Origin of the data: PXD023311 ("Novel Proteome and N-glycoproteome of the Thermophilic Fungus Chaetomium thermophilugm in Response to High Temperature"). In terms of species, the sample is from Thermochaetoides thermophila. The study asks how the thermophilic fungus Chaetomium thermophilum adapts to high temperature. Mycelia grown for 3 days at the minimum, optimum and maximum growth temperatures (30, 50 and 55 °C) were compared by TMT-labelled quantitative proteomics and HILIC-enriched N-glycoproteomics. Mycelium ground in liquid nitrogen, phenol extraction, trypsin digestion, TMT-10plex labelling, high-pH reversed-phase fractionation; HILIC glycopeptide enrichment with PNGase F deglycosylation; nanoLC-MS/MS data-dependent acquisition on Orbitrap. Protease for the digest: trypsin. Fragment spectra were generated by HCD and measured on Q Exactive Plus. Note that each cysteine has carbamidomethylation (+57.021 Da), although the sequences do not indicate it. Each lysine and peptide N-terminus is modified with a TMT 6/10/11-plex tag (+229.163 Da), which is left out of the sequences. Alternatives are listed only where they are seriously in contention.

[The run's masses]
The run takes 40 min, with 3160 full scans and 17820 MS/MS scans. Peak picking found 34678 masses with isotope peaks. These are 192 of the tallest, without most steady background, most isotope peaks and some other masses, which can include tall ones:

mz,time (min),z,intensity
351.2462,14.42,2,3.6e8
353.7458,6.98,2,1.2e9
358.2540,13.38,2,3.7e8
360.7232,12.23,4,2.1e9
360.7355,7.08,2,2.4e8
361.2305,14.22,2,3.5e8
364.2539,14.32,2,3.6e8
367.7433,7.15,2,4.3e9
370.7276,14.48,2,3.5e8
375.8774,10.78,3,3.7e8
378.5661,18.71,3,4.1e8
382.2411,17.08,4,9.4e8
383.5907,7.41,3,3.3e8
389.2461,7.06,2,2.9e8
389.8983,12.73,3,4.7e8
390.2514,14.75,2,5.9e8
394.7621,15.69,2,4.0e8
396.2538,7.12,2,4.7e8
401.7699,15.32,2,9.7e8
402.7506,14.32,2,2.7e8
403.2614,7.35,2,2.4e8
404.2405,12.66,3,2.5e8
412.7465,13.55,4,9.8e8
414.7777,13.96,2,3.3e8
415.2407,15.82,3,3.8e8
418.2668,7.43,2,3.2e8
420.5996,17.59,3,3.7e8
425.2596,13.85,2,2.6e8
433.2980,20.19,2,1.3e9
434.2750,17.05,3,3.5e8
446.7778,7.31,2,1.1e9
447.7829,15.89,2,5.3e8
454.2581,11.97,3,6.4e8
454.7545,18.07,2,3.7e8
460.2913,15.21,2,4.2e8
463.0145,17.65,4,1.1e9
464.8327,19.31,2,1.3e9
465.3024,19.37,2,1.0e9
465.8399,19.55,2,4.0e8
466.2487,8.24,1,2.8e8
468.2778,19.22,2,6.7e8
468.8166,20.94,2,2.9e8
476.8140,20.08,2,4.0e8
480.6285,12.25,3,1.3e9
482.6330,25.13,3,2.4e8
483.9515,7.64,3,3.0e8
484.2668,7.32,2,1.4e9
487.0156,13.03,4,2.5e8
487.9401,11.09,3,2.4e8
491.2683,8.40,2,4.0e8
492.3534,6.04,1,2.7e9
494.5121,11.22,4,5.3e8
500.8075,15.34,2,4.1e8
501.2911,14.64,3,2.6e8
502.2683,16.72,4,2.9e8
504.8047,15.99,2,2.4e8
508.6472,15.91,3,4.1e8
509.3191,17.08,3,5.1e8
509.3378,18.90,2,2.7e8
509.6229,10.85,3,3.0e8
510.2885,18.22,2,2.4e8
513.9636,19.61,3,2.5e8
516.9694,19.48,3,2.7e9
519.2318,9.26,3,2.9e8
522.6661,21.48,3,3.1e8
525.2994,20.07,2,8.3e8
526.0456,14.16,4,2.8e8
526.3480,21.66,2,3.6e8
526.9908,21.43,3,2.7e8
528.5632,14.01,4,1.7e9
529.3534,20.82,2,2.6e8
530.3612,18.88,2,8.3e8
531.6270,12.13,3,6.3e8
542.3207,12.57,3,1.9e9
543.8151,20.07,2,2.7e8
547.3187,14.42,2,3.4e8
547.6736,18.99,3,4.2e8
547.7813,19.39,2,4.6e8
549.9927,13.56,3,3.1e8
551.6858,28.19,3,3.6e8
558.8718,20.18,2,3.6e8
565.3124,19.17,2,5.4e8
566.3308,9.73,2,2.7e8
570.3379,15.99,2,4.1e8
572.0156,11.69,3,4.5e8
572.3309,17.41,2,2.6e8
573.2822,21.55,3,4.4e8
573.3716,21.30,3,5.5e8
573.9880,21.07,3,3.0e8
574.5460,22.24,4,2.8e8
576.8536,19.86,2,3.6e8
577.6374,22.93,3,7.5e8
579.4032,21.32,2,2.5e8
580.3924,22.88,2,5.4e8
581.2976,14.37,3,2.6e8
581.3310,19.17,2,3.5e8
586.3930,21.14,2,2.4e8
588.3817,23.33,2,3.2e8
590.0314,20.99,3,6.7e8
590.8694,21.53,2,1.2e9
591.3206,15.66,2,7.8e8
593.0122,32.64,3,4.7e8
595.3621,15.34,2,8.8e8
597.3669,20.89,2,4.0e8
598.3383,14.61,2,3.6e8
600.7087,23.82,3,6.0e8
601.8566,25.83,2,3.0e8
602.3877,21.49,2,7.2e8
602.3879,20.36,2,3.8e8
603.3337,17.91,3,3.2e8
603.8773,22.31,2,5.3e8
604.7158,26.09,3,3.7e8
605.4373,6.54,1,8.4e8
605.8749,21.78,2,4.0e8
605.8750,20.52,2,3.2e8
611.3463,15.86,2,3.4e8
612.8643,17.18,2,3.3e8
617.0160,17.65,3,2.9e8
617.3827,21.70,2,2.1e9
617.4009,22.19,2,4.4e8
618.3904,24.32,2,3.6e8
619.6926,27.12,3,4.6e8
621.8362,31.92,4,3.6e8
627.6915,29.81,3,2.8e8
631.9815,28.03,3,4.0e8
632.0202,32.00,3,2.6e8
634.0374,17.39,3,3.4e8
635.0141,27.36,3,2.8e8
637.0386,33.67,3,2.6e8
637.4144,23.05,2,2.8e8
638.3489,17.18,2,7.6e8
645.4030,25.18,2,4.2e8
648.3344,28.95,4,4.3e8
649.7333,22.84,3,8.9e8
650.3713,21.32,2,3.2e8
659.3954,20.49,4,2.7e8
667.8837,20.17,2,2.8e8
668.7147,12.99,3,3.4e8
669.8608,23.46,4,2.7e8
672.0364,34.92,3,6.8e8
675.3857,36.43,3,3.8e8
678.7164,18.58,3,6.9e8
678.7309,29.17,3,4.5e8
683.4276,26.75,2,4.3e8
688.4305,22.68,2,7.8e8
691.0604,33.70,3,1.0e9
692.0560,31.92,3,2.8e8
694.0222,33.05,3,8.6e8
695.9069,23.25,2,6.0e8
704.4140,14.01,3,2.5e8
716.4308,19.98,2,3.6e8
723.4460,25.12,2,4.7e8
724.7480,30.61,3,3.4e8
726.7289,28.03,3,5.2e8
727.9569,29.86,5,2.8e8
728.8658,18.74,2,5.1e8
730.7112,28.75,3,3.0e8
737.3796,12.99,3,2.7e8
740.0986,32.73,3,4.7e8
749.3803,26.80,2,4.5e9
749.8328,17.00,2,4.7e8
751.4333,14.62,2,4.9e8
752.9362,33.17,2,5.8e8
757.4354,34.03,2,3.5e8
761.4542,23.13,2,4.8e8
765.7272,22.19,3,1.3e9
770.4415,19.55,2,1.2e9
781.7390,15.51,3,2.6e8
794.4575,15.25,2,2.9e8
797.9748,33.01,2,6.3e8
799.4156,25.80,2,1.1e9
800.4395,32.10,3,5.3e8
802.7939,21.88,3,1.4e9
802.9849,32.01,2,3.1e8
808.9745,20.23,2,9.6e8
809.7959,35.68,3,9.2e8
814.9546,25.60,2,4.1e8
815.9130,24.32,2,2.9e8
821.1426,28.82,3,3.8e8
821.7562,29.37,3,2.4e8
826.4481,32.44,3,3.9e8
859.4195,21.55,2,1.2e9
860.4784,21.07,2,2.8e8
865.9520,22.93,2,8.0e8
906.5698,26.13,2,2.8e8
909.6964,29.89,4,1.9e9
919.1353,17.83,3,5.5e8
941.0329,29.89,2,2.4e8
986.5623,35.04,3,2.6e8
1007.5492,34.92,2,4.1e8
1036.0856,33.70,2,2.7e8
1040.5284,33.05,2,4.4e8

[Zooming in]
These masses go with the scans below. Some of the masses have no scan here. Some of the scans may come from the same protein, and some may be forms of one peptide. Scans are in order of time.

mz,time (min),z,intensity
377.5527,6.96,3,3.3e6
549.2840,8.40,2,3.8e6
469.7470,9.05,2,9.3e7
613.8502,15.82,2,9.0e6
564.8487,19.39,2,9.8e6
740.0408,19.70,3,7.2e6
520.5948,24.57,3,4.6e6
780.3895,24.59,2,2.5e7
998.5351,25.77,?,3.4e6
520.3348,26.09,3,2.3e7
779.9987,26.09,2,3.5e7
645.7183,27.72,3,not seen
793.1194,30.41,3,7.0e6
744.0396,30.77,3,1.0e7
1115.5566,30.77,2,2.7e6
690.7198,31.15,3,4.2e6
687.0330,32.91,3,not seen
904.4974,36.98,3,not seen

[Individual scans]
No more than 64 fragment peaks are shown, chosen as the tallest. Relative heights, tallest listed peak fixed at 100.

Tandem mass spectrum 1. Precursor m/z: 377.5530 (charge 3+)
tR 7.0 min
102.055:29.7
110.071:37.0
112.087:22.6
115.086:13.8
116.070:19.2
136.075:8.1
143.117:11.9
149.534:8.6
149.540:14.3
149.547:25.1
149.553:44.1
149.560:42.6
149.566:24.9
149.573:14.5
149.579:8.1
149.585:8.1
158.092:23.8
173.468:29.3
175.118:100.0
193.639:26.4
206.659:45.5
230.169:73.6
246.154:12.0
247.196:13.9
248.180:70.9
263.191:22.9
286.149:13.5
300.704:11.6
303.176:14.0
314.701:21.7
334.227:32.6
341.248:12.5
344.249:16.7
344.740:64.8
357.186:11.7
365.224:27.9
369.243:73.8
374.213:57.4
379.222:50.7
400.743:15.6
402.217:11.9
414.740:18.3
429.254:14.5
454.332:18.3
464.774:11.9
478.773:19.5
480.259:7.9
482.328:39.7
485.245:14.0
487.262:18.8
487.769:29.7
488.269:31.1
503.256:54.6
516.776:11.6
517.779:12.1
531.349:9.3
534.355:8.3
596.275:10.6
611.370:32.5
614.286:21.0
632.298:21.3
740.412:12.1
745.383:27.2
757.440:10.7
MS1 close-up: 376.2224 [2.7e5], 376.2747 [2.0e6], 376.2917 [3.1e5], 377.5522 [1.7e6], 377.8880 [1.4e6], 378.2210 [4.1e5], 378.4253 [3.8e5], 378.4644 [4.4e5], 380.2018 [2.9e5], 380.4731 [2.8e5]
Explained peaks: 175.12 y1 +R; 303.18 y2 +Q; 374.21 y3 +A; 503.26 y4 +E; 632.30 y5 +E; 745.38 y6 +L; 193.64 b1++ +R; 314.70 b3++ +LE; 757.44 b4 +E; 379.22 b4++; 414.74 b5++ +A; 478.77 b6++ +Q; 158.09 y1-NH3; 286.15 y2-NH3; 357.19 y3-NH3; 485.25 y4-H2O; 614.29 y5-H2O; 482.33 b2-NH3; 611.37 b3-NH3; 740.41 b4-NH3; 102.06 Imm-E; 112.09 Imm-R-NH3; 230.17 whole tag
Call: RLEEAQR
Estimated probability: 0.99

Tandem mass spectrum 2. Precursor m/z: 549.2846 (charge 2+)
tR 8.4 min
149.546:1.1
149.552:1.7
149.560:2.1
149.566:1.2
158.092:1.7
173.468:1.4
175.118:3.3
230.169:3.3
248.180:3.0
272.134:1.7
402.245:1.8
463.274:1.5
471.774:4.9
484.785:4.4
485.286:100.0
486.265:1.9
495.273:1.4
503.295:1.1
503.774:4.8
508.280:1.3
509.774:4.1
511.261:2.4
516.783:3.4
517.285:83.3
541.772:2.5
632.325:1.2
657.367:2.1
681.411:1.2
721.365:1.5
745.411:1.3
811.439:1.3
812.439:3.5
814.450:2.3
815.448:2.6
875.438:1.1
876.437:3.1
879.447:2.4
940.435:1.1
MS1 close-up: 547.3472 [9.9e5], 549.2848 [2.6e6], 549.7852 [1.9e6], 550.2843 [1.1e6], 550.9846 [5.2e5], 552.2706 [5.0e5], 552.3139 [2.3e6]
Explained peaks: 175.12 y1 +R; 402.25 y4 +LGG; 503.30 y5 +T; 721.37 y7 +AM(+15.99); 158.09 y1-NH3; 272.13 y3-NH3; 485.29 y5-H2O; 486.27 y5-NH3; 632.33 y6-H2O; 657.37 y7-CH4SO; 745.41 b5-CH4SO; 517.29 precursor-CH4SO++; 230.17 whole tag
Call: M(+15.99)AM(+15.99)TLGGR
Estimated probability: 0.99

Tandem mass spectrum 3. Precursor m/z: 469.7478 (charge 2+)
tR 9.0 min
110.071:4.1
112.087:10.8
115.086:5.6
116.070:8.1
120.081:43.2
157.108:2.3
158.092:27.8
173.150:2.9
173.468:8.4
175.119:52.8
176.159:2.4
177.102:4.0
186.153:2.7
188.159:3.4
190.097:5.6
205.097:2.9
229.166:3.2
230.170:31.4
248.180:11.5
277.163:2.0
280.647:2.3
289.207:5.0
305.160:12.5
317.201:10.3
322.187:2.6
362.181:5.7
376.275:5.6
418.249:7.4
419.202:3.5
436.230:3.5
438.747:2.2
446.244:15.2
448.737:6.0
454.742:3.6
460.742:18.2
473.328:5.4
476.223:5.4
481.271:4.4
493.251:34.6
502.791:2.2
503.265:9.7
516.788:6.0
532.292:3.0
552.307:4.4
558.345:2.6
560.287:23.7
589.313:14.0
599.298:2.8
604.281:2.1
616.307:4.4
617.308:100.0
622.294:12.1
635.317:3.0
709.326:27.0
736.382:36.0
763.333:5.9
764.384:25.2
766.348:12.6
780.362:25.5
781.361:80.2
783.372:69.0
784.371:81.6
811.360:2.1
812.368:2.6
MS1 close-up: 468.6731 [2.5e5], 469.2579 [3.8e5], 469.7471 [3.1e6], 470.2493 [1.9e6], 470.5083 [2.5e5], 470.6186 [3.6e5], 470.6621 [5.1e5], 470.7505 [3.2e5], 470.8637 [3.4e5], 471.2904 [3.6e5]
Explained peaks: 175.12 y1 +R; 322.19 y2 +F; 436.23 y4 +GG; 493.25 y5 +G; 622.29 y6 +E; 317.20 b1 +S; 446.24 b2 +E; 503.27 b3 +G; 560.29 b4 +G; 617.31 b5 +G; 157.11 y1-H2O; 158.09 y1-NH3; 305.16 y2-NH3; 362.18 y3-NH3; 419.20 y4-NH3; 476.22 y5-NH3; 604.28 y6-H2O; 599.30 b5-H2O; 289.21 a1; 418.25 a2; 532.29 a4; 589.31 a5; 460.74 precursor-H2O++; 177.10 int(GF-CO); 205.10 int(GF); 112.09 Imm-R-NH3; 120.08 Imm-F; 230.17 whole tag
Call: SEGGGFR
Estimated probability: 0.99

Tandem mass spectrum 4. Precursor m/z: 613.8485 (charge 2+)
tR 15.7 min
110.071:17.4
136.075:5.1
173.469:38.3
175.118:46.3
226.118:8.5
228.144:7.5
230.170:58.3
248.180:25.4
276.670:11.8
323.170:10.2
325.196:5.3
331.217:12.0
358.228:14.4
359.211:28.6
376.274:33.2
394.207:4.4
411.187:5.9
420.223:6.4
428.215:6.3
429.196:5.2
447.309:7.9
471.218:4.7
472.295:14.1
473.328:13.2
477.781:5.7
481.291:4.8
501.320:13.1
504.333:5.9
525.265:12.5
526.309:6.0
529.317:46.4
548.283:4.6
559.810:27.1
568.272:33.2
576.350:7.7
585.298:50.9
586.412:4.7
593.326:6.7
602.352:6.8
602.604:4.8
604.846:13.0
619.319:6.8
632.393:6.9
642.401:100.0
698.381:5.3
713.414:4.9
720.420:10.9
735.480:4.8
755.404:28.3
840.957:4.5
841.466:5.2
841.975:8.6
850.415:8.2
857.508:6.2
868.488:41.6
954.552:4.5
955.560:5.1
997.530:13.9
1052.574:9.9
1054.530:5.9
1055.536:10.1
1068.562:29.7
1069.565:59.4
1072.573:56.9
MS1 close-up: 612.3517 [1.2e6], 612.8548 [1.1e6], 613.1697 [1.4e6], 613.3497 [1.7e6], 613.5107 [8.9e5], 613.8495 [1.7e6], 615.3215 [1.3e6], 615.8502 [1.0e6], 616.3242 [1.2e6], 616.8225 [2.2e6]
Explained peaks: 175.12 y1 +R; 585.30 y5; 698.38 y6 +I; 755.40 y7 +G; 868.49 y8 +L; 359.21 b1 +E; 472.30 b2 +L; 529.32 b3 +G; 642.40 b4 +I; 1052.57 b8; 471.22 y4-NH3; 568.27 y5-NH3; 331.22 a1; 501.32 a3; 604.85 precursor-H2O++; 411.19 int(PPSE); 230.17 whole tag
Call: ELGIPPSER
Estimated probability: 0.99

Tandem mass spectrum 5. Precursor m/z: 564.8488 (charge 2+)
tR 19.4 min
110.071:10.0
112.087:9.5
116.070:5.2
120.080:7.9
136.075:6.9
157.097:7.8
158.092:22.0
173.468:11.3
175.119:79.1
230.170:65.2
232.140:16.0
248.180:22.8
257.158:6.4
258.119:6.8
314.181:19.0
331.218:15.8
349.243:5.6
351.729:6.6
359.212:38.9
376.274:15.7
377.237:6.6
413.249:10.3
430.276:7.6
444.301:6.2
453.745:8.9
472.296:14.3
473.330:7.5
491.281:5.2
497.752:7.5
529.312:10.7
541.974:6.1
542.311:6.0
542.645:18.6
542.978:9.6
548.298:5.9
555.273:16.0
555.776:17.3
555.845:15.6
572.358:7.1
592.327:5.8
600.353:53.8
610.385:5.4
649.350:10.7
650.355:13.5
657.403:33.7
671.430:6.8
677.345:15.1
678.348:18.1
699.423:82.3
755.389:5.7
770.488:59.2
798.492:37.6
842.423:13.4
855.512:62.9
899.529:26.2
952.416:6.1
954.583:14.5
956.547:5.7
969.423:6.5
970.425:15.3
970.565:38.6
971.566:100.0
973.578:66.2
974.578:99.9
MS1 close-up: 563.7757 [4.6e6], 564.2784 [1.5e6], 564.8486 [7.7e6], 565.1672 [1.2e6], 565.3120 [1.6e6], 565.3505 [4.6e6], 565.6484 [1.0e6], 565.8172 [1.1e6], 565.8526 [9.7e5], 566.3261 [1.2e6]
Explained peaks: 175.12 y1 +R; 430.28 y4 +VGV; 657.40 y7 +GAV; 770.49 y8 +L; 359.21 b1 +E; 472.30 b2 +L; 529.31 b3 +G; 600.35 b4 +A; 699.42 b5 +V; 798.49 b6 +V; 855.51 b7 +G; 954.58 b8 +V; 158.09 y1-NH3; 257.16 y2-NH3; 314.18 y3-NH3; 413.25 y4-NH3; 377.24 y8-NH3++; 331.22 a1; 444.30 a2; 572.36 a4; 671.43 a5; 555.85 precursor-H2O++; 157.10 int(VG); 112.09 Imm-R-NH3; 230.17 whole tag
Call: ELGAVVGVR
Estimated probability: 0.99

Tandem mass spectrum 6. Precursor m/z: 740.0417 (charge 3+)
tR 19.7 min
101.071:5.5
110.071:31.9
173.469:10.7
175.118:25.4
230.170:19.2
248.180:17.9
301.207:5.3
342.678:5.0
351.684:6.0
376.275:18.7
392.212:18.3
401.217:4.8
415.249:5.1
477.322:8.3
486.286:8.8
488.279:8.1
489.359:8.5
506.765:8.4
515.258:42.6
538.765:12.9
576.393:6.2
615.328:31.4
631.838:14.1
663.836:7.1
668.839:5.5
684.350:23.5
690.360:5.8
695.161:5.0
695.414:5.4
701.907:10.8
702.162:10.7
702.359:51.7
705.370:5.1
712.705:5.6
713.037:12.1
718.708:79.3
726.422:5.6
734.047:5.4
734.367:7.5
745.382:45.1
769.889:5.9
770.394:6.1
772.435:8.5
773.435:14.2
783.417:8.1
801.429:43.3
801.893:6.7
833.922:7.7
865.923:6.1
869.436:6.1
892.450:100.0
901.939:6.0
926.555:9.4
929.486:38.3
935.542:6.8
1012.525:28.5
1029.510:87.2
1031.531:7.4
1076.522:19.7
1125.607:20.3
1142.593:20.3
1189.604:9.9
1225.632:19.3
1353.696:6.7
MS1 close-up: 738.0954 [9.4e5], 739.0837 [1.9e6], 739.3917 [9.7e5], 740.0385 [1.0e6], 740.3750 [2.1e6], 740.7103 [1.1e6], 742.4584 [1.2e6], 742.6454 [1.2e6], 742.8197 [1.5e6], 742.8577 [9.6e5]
Explained peaks: 175.12 y1 +R; 488.28 y4 +AIE; 745.38 y6 +EQ; 892.45 y7 +F; 1029.51 y8 +H; 515.26 y8++; 1142.59 y9 +I; 301.21 b1 +A; 415.25 b2 +N; 486.29 b3 +A; 615.33 b4 +E; 702.36 b5 +S; 801.43 b6 +V; 929.49 b7 +Q; 1076.52 b8 +M(+15.99); 1189.60 b9 +I; 663.84 b10++ +H; 801.89 b12++ +FE; 865.92 b13++ +Q; 1225.63 y10-CH4SO; 1353.70 y11-CH4SO; 684.35 b5-H2O; 783.42 b6-H2O; 1012.53 b8-CH4SO; 1125.61 b9-CH4SO; 773.44 a6; 718.71 precursor-CH4SO+++; 734.37 precursor-NH3+++; 101.07 Imm-Q; 110.07 Imm-H; 230.17 whole tag
Call: ANAESVQM(+15.99)IHFEQAIER
Estimated probability: 0.99

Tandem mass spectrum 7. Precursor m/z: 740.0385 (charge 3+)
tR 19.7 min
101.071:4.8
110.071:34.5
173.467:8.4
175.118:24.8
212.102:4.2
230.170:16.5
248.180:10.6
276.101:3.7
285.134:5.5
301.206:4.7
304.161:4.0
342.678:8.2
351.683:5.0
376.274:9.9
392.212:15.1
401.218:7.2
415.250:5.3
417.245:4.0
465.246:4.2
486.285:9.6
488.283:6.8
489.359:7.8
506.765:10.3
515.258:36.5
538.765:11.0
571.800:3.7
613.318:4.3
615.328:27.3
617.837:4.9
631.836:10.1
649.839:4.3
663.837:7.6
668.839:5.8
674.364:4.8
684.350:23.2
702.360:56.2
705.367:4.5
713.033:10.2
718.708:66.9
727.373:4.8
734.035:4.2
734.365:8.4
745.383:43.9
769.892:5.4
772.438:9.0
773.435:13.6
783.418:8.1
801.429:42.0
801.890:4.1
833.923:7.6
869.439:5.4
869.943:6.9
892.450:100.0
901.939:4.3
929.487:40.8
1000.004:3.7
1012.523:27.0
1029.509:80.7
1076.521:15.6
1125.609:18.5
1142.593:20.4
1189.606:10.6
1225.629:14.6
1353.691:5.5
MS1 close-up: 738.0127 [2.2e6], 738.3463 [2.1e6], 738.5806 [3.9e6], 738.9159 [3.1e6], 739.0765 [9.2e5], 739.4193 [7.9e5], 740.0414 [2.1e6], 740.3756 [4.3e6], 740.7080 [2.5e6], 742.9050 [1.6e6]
The same precursor as scan 6 and at about the same time. Recurring here: that scan's b12++, y1, y4, y6, y7, y8, y8++ and y9.
Explained peaks: 175.12 y1 +R; 304.16 y2 +E; 417.25 y3 +I; 488.28 y4 +A; 745.38 y6 +EQ; 892.45 y7 +F; 1029.51 y8 +H; 515.26 y8++; 1142.59 y9 +I; 571.80 y9++; 301.21 b1 +A; 415.25 b2 +N; 486.29 b3 +A; 615.33 b4 +E; 702.36 b5 +S; 801.43 b6 +V; 929.49 b7 +Q; 1076.52 b8 +M(+15.99); 1189.61 b9 +I; 663.84 b10++ +H; 801.89 b12++ +FE; 727.37 y6-H2O; 1225.63 y10-CH4SO; 1353.69 y11-CH4SO; 684.35 b5-H2O; 783.42 b6-H2O; 1012.52 b8-CH4SO; 1125.61 b9-CH4SO; 674.36 a5; 773.44 a6; 718.71 precursor-CH4SO+++; 734.04 precursor-H2O+++; 734.37 precursor-NH3+++; 276.10 int(QM(+15.99)); 285.13 int(HF); 101.07 Imm-Q; 110.07 Imm-H; 230.17 whole tag
Call: ANAESVQM(+15.99)IHFEQAIER
Estimated probability: 0.99

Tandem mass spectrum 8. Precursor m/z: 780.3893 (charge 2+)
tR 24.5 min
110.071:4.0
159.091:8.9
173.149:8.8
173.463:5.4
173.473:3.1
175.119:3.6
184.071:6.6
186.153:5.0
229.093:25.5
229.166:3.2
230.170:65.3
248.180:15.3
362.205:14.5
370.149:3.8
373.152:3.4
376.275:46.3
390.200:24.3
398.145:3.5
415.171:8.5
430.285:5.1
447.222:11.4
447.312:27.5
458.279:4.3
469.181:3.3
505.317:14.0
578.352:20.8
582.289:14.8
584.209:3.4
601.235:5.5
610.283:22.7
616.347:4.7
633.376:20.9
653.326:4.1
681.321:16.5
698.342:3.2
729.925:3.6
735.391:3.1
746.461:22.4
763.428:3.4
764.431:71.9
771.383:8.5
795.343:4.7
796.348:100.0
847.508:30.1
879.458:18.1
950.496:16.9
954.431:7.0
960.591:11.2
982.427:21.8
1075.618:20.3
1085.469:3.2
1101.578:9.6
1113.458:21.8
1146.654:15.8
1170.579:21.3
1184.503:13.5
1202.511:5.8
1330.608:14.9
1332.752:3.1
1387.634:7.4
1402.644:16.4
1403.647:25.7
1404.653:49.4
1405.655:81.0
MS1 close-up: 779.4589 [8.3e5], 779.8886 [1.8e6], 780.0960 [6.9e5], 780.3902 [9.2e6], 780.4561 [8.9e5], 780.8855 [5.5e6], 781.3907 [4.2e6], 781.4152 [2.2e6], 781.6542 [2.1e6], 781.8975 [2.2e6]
Explained peaks: 376.28 y1 +K; 447.31 y2 +A; 578.35 y3 +M; 764.43 y4 +W; 879.46 y5 +D; 950.50 y6 +A; 1170.58 y8 +GY; 390.20 b1 +C; 447.22 b2 +G; 610.28 b3 +Y; 681.32 b4 +A; 796.35 b5 +D; 982.43 b6 +W; 1113.46 b7 +M; 1184.50 b8 +A; 430.29 y2-NH3; 362.21 a1; 582.29 a3; 653.33 a4; 954.43 a6; 1085.47 a7; 771.38 precursor-H2O++; 373.15 int(ADW); 159.09 Imm-W; 230.17 whole tag
Call: CGYADWMAK
Estimated probability: 0.99

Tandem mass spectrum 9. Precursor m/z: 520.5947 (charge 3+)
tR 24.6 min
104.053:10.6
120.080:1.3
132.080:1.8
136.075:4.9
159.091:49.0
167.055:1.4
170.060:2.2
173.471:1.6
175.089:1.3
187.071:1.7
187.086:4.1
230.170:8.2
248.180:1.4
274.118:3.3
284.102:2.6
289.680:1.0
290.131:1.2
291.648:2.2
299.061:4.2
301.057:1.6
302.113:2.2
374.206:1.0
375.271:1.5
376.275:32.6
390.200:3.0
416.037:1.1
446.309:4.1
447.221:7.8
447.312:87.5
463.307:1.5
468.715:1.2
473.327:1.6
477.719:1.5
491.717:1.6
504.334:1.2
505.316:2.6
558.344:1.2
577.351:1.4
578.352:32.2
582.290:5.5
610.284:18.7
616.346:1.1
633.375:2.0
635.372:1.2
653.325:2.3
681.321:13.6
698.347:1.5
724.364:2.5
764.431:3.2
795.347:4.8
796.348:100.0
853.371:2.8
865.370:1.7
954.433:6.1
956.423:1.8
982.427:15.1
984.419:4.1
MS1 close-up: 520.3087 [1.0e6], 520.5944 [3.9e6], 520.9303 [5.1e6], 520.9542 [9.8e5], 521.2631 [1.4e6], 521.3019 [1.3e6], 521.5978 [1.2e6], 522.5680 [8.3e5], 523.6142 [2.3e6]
Same neutral mass as scan 8, in a different charge state and at about the same time. The peaks in common include scan 8's b3, b4, b5, b6, y1, y2, y3 and y4.
Explained peaks: 376.28 y1 +K; 447.31 y2 +A; 578.35 y3 +M; 289.68 y3++; 764.43 y4 +W; 390.20 b1 +C; 447.22 b2 +G; 610.28 b3 +Y; 681.32 b4 +A; 796.35 b5 +D; 982.43 b6 +W; 374.21 y4-NH3++; 582.29 a3; 653.33 a4; 954.43 a6; 187.07 int(AD); 274.12 int(DW-CO); 302.11 int(DW); 104.05 Imm-M; 136.08 Imm-Y; 159.09 Imm-W; 230.17 whole tag
Call: CGYADWMAK
Estimated probability: 0.99

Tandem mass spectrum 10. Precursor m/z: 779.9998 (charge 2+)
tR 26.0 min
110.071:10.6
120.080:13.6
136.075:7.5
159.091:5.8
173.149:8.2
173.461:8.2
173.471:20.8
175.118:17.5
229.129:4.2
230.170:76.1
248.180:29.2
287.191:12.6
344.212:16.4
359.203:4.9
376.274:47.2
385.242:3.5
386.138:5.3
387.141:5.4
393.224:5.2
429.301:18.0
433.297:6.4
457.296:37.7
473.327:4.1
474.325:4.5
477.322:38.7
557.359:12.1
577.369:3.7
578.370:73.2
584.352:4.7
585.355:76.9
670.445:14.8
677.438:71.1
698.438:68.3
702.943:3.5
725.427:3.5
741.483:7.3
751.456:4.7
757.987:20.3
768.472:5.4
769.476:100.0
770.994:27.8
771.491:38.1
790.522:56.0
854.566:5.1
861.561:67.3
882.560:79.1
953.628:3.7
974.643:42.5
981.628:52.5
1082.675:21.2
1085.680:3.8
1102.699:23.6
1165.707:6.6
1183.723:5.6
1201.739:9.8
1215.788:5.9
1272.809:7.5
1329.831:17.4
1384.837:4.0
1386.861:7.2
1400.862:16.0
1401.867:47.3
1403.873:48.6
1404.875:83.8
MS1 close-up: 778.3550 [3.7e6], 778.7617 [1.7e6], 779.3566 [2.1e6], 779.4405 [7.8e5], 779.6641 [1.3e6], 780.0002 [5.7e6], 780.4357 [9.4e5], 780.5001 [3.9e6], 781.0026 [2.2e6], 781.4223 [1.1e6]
Explained peaks: 376.27 y1 +K; 477.32 y2 +T; 578.37 y3 +T; 677.44 y4 +V; 790.52 y5 +I; 861.56 y6 +A; 974.64 y7 +L; 1102.70 y8 +Q; 1215.79 y9 +L; 1272.81 y10 +G; 287.19 b1 +G; 344.21 b2 +G; 457.30 b3 +L; 585.36 b4 +Q; 698.44 b5 +L; 769.48 b6 +A; 882.56 b7 +I; 981.63 b8 +V; 1082.68 b9 +T; 1183.72 b10 +T; 1085.68 y8-NH3; 1165.71 b10-H2O; 429.30 a3; 557.36 a4; 670.45 a5; 741.48 a6; 854.57 a7; 953.63 a8; 770.99 precursor-H2O++; 771.49 precursor-NH3++; 385.24 int(AIVT); 230.17 whole tag
Call: GGLQLAIVTTK
Estimated probability: 0.99

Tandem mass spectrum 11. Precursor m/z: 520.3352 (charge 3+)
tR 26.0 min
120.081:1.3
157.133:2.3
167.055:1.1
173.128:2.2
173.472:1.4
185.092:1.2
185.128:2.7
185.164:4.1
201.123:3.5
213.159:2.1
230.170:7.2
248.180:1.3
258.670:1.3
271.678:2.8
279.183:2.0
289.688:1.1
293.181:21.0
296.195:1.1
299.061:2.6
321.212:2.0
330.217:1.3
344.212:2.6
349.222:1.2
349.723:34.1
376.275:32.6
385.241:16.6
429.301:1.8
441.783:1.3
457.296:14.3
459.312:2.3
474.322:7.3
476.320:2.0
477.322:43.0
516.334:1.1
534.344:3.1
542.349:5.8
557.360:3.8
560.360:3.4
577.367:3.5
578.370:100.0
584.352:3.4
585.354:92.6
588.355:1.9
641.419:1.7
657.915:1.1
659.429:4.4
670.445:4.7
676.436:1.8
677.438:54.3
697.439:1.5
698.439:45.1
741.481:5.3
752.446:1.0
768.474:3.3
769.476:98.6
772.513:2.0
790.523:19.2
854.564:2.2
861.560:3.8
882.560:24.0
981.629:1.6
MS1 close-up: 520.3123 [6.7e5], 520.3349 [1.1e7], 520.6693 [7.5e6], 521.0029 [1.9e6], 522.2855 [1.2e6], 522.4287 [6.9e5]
Same neutral mass as scan 10, in a different charge state and at about the same time. The peaks in common include that scan's b7, b8, y1, y2, y3, y4, y5 and y6.
Explained peaks: 376.28 y1 +K; 477.32 y2 +T; 578.37 y3 +T; 289.69 y3++; 677.44 y4 +V; 790.52 y5 +I; 861.56 y6 +A; 344.21 b2 +GG; 457.30 b3 +L; 585.35 b4 +Q; 698.44 b5 +L; 769.48 b6 +A; 882.56 b7 +I; 981.63 b8 +V; 459.31 y2-H2O; 560.36 y3-H2O; 659.43 y4-H2O; 330.22 y4-H2O++; 772.51 y5-H2O; 752.45 b6-NH3; 429.30 a3; 557.36 a4; 670.45 a5; 741.48 a6; 854.56 a7; 157.13 int(LA-CO); 173.13 int(VT-CO); 185.13 int(LA); 185.16 int(IV-CO); 201.12 int(VT); 213.16 int(IV); 385.24 int(AIVT); 230.17 whole tag
Call: GGLQLAIVTTK
Estimated probability: 0.99

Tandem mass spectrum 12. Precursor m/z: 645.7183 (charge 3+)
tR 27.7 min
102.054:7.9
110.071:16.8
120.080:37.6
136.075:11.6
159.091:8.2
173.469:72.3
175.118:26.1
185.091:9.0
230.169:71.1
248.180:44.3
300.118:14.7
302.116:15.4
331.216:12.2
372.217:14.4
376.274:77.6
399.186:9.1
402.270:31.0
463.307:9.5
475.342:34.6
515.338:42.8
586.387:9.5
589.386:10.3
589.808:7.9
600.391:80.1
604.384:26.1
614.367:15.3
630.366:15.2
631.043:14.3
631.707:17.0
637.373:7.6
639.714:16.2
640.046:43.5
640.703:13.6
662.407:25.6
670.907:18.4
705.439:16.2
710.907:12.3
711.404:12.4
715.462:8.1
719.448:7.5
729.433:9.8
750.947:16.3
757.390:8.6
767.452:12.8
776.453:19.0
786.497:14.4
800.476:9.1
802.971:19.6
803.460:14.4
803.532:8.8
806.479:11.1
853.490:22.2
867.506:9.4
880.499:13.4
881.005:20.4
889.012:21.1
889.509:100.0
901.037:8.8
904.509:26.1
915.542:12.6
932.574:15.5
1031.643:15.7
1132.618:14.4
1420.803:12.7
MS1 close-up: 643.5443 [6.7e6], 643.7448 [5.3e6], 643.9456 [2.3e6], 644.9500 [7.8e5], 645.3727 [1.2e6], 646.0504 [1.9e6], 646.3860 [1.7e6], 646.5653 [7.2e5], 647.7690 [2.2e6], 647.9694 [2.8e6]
Explained peaks: 175.12 y1 +R; 803.53 y5; 402.27 y5++; 932.57 y6 +E; 1031.64 y7 +V; 637.37 y9++ +NQ; 1420.80 y10 +F; 710.91 y10++; 767.45 y11++ +I; 802.97 y12++ +A; 331.22 b1 +T; 515.34 b3 +AI; 662.41 b4 +F; 776.45 b5 +N; 904.51 b6 +Q; 1132.62 b8 +VE; 881.01 b12++; 715.46 y4-NH3; 786.50 y5-NH3; 915.54 y6-NH3; 639.71 precursor-H2O+++; 640.05 precursor-NH3+++; 102.05 Imm-E; 120.08 Imm-F; 230.17 whole tag; 711.40 y10++ iso1
Call: TAIFNQVEASLKR
Estimated probability: 0.99

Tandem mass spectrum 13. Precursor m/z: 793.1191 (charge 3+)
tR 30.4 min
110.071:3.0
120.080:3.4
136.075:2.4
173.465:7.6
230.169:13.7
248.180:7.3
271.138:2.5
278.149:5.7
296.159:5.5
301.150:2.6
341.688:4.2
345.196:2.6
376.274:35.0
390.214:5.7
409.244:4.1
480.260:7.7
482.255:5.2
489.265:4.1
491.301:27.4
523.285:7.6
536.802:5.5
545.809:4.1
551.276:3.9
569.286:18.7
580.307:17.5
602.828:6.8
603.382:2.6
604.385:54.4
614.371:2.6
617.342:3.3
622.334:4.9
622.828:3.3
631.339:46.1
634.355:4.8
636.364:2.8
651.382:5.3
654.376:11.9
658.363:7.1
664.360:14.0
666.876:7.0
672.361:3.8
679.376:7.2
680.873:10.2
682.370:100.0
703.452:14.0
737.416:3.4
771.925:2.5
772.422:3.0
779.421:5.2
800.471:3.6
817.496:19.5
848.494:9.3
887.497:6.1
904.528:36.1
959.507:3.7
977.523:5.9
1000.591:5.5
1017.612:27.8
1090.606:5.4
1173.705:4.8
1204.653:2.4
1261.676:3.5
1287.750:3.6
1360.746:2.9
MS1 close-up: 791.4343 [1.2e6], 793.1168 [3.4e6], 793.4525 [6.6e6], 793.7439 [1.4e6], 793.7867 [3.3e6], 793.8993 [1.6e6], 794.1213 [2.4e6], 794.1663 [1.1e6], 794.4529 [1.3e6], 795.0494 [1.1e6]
Explained peaks: 376.27 y1 +K; 491.30 y2 +D; 604.39 y3 +I; 703.45 y4 +V; 817.50 y5 +N; 904.53 y6 +S; 1017.61 y7 +L; 1173.71 y9 +GV; 1287.75 y10 +N; 848.49 y14++; 345.20 b1 +D; 482.26 b2 +H; 569.29 b3 +S; 682.37 b4 +L; 341.69 b4++; 779.42 b5 +P; 390.21 b5++; 977.52 b7 +PT; 489.27 b7++; 1090.61 b8 +L; 545.81 b8++; 1204.65 b9 +N; 602.83 b9++; 1261.68 b10 +G; 631.34 b10++; 1360.75 b11 +V; 680.87 b11++; 737.42 b12++ +L; 800.47 y5-NH3; 1000.59 y7-NH3; 551.28 b3-H2O; 664.36 b4-H2O; 959.51 b7-H2O; 480.26 b7-H2O++; 536.80 b8-H2O++; 622.33 b10-H2O++; 622.83 b10-NH3++; 672.36 b11-NH3++; 771.93 b13-H2O++; 772.42 b13-NH3++; 654.38 a4; 271.14 int(NGV); 278.15 int(PPT-H2O); 296.16 int(PPT); 301.15 int(SNV); 409.24 int(LPPT); 523.29 int(PPTLN); 580.31 int(PPTLNG); 110.07 Imm-H; 230.17 whole tag
Call: DHSLPPTLNGVLSNVIDK
Estimated probability: 0.99

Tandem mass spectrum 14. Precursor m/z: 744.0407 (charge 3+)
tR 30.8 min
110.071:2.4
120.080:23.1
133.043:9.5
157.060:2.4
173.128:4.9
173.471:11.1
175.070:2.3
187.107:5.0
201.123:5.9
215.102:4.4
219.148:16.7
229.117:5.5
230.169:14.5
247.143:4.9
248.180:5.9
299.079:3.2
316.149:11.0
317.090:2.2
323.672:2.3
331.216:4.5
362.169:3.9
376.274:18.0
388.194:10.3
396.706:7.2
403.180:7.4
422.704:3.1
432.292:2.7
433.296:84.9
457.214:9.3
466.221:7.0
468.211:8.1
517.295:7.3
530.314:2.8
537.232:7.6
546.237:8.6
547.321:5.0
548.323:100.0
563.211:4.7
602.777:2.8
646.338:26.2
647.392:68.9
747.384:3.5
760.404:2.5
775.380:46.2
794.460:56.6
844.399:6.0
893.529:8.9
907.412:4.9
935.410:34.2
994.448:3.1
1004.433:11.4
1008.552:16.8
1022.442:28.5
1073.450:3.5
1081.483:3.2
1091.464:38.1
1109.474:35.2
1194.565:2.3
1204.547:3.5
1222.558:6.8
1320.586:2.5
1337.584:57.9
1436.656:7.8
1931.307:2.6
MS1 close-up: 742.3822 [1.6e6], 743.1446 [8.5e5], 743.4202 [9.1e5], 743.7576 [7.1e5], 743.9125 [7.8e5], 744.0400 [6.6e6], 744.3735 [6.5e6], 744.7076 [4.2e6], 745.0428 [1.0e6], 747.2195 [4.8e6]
Explained peaks: 376.27 y1 +K; 433.30 y2 +G; 548.32 y3 +N(+0.98); 647.39 y4 +V; 794.46 y5 +F; 893.53 y6 +V; 1008.55 y7 +D; 331.22 b1 +T; 517.30 b2 +W; 646.34 b3 +E; 775.38 b4 +E; 935.41 b5 +C; 1022.44 b6 +S; 1109.47 b7 +S; 1222.56 b8 +I; 1337.58 b9 +D; 1436.66 b10 +V; 530.31 y3-H2O; 1004.43 b6-H2O; 1091.46 b7-H2O; 1204.55 b8-H2O; 747.38 a4; 907.41 a5; 994.45 a6; 1081.48 a7; 1194.57 a8; 157.06 int(SS-H2O); 173.13 int(SI-CO); 175.07 int(SS); 187.11 int(DV-CO); 201.12 int(SI); 215.10 int(DV); 219.15 int(VF-CO); 229.12 int(ID); 247.14 int(VF); 316.15 int(SID); 362.17 int(DVF); 403.18 int(SSID); 120.08 Imm-F; 133.04 Imm-C(cam); 230.17 whole tag
Call: TWEECSSIDVFVN(+0.98)GK
Estimated probability: 0.99

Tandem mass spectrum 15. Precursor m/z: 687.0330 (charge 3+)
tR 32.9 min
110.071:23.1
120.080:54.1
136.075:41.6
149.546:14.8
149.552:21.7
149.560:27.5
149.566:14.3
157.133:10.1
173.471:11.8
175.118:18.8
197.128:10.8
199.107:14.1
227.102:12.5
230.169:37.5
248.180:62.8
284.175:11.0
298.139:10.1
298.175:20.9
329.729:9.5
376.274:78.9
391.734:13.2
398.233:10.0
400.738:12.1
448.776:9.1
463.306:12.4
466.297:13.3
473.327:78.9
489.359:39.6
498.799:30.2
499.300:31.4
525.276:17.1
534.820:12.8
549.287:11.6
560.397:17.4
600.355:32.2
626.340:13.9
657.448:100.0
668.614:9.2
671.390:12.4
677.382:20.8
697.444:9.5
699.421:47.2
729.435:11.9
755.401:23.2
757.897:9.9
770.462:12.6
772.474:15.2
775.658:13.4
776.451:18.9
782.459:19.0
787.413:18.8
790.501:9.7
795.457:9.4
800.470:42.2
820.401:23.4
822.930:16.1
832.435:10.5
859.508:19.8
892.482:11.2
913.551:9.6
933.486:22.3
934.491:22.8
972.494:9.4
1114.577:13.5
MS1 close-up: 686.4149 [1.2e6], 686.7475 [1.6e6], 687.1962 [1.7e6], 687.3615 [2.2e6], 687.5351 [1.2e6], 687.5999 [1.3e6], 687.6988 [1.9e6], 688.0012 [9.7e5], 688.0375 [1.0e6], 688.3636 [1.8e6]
Explained peaks: no assignments
Call: unknown

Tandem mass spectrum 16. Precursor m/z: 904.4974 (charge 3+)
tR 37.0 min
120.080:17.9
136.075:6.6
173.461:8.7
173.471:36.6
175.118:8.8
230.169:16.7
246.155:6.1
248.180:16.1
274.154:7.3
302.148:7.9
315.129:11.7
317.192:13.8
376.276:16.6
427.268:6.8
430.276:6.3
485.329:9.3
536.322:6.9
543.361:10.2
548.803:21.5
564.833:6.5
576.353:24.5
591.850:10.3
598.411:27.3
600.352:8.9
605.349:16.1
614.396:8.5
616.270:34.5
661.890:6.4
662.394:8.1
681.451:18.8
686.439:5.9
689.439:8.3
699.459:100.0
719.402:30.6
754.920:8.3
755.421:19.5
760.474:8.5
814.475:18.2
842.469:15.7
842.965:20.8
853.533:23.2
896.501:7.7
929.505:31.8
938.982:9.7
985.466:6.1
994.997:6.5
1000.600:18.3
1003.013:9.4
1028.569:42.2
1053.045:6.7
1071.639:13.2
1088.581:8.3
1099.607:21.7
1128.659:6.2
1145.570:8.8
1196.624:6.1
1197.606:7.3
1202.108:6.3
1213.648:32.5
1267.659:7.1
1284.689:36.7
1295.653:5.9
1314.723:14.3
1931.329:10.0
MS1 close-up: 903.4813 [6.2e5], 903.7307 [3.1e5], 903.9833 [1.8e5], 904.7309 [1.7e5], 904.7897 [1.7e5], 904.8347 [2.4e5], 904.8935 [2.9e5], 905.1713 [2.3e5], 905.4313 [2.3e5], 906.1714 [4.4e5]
Explained peaks: 175.12 y1 +R; 246.16 y2 +A; 317.19 y3 +A; 430.28 y4 +I; 543.36 y5 +L; 614.40 y6 +A; 814.48 y8 +EA; 929.51 y9 +N(+0.98); 1028.57 y10 +V; 1099.61 y11 +A; 1213.65 y12 +N; 1284.69 y13 +A; 485.33 b3 +LAA; 598.41 b4 +L; 699.46 b5 +T; 853.53 b7 +PG; 1000.60 b8 +F; 1071.64 b9 +A; 1128.66 b10 +G; 1314.72 b12 +AD; 1196.62 y12-NH3; 1267.66 y13-NH3; 681.45 b5-H2O; 302.15 int(PGF); 315.13 int(AGAD); 120.08 Imm-F; 230.17 whole tag
Call: LAALTPGFAGADIANAVN(+0.98)EAALIAAR
Estimated probability: 0.99

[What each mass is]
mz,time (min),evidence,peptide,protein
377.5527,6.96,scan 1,RLEEAQR,Mitochondrial respiratory chain complexes assembly protein rca1-like protein (G0S820)
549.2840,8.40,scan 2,M(+15.99)AM(+15.99)TLGGR,Mitochondrial respiratory chain complexes assembly protein rca1-like protein (G0S820)
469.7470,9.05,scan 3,SEGGGFR,Mitochondrial respiratory chain complexes assembly protein rca1-like protein (G0S820)
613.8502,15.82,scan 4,ELGIPPSER,Mitochondrial respiratory chain complexes assembly protein rca1-like protein (G0S820)
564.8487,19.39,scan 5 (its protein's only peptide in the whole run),ELGAVVGVR,ELYS (rests on one peptide)
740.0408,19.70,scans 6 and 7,ANAESVQM(+15.99)IHFEQAIER,Mitochondrial respiratory chain complexes assembly protein rca1-like protein (G0S820)
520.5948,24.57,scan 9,CGYADWMAK,Carboxypeptidase (G0SFE3)
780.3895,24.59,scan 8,CGYADWMAK,Carboxypeptidase (G0SFE3)
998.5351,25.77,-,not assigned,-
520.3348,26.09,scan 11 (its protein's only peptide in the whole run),GGLQLAIVTTK,Superoxide dismutase (G0SH51) (rests on one peptide)
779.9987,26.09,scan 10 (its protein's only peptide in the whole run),GGLQLAIVTTK,Superoxide dismutase (G0SH51) (rests on one peptide)
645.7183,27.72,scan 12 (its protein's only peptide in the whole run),TAIFNQVEASLKR,Putative aryl-alcohol protein (G0S9N9) (rests on one peptide)
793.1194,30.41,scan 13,DHSLPPTLNGVLSNVIDK,Carboxypeptidase (G0SFE3)
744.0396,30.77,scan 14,TWEECSSIDVFVN(+0.98)GK,Carboxypeptidase (G0SFE3)
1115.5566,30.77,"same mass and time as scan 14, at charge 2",TWEECSSIDVFVN(+0.98)GK,Carboxypeptidase (G0SFE3)
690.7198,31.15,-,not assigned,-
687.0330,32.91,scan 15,not assigned,-
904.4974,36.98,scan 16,LAALTPGFAGADIANAVN(+0.98)EAALIAAR,Mitochondrial respiratory chain complexes assembly protein rca1-like protein (G0S820)

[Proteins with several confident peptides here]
- Scans 1, 2, 3, 4, 6, 7 and 16: 6 peptides of Mitochondrial respiratory chain complexes assembly protein rca1-like protein (CTHT_0029080, G0S820, Chaetomium thermophilum). These scans cover residues 378-393, 566-572, 659-701 and 777-784 of its 953 residues.
- Scans 8, 9, 13 and 14: 3 peptides of Carboxypeptidase (CTHT_0061740, G0SFE3, Chaetomium thermophilum). These scans cover residues 288-296 and 390-422 of its 578 residues.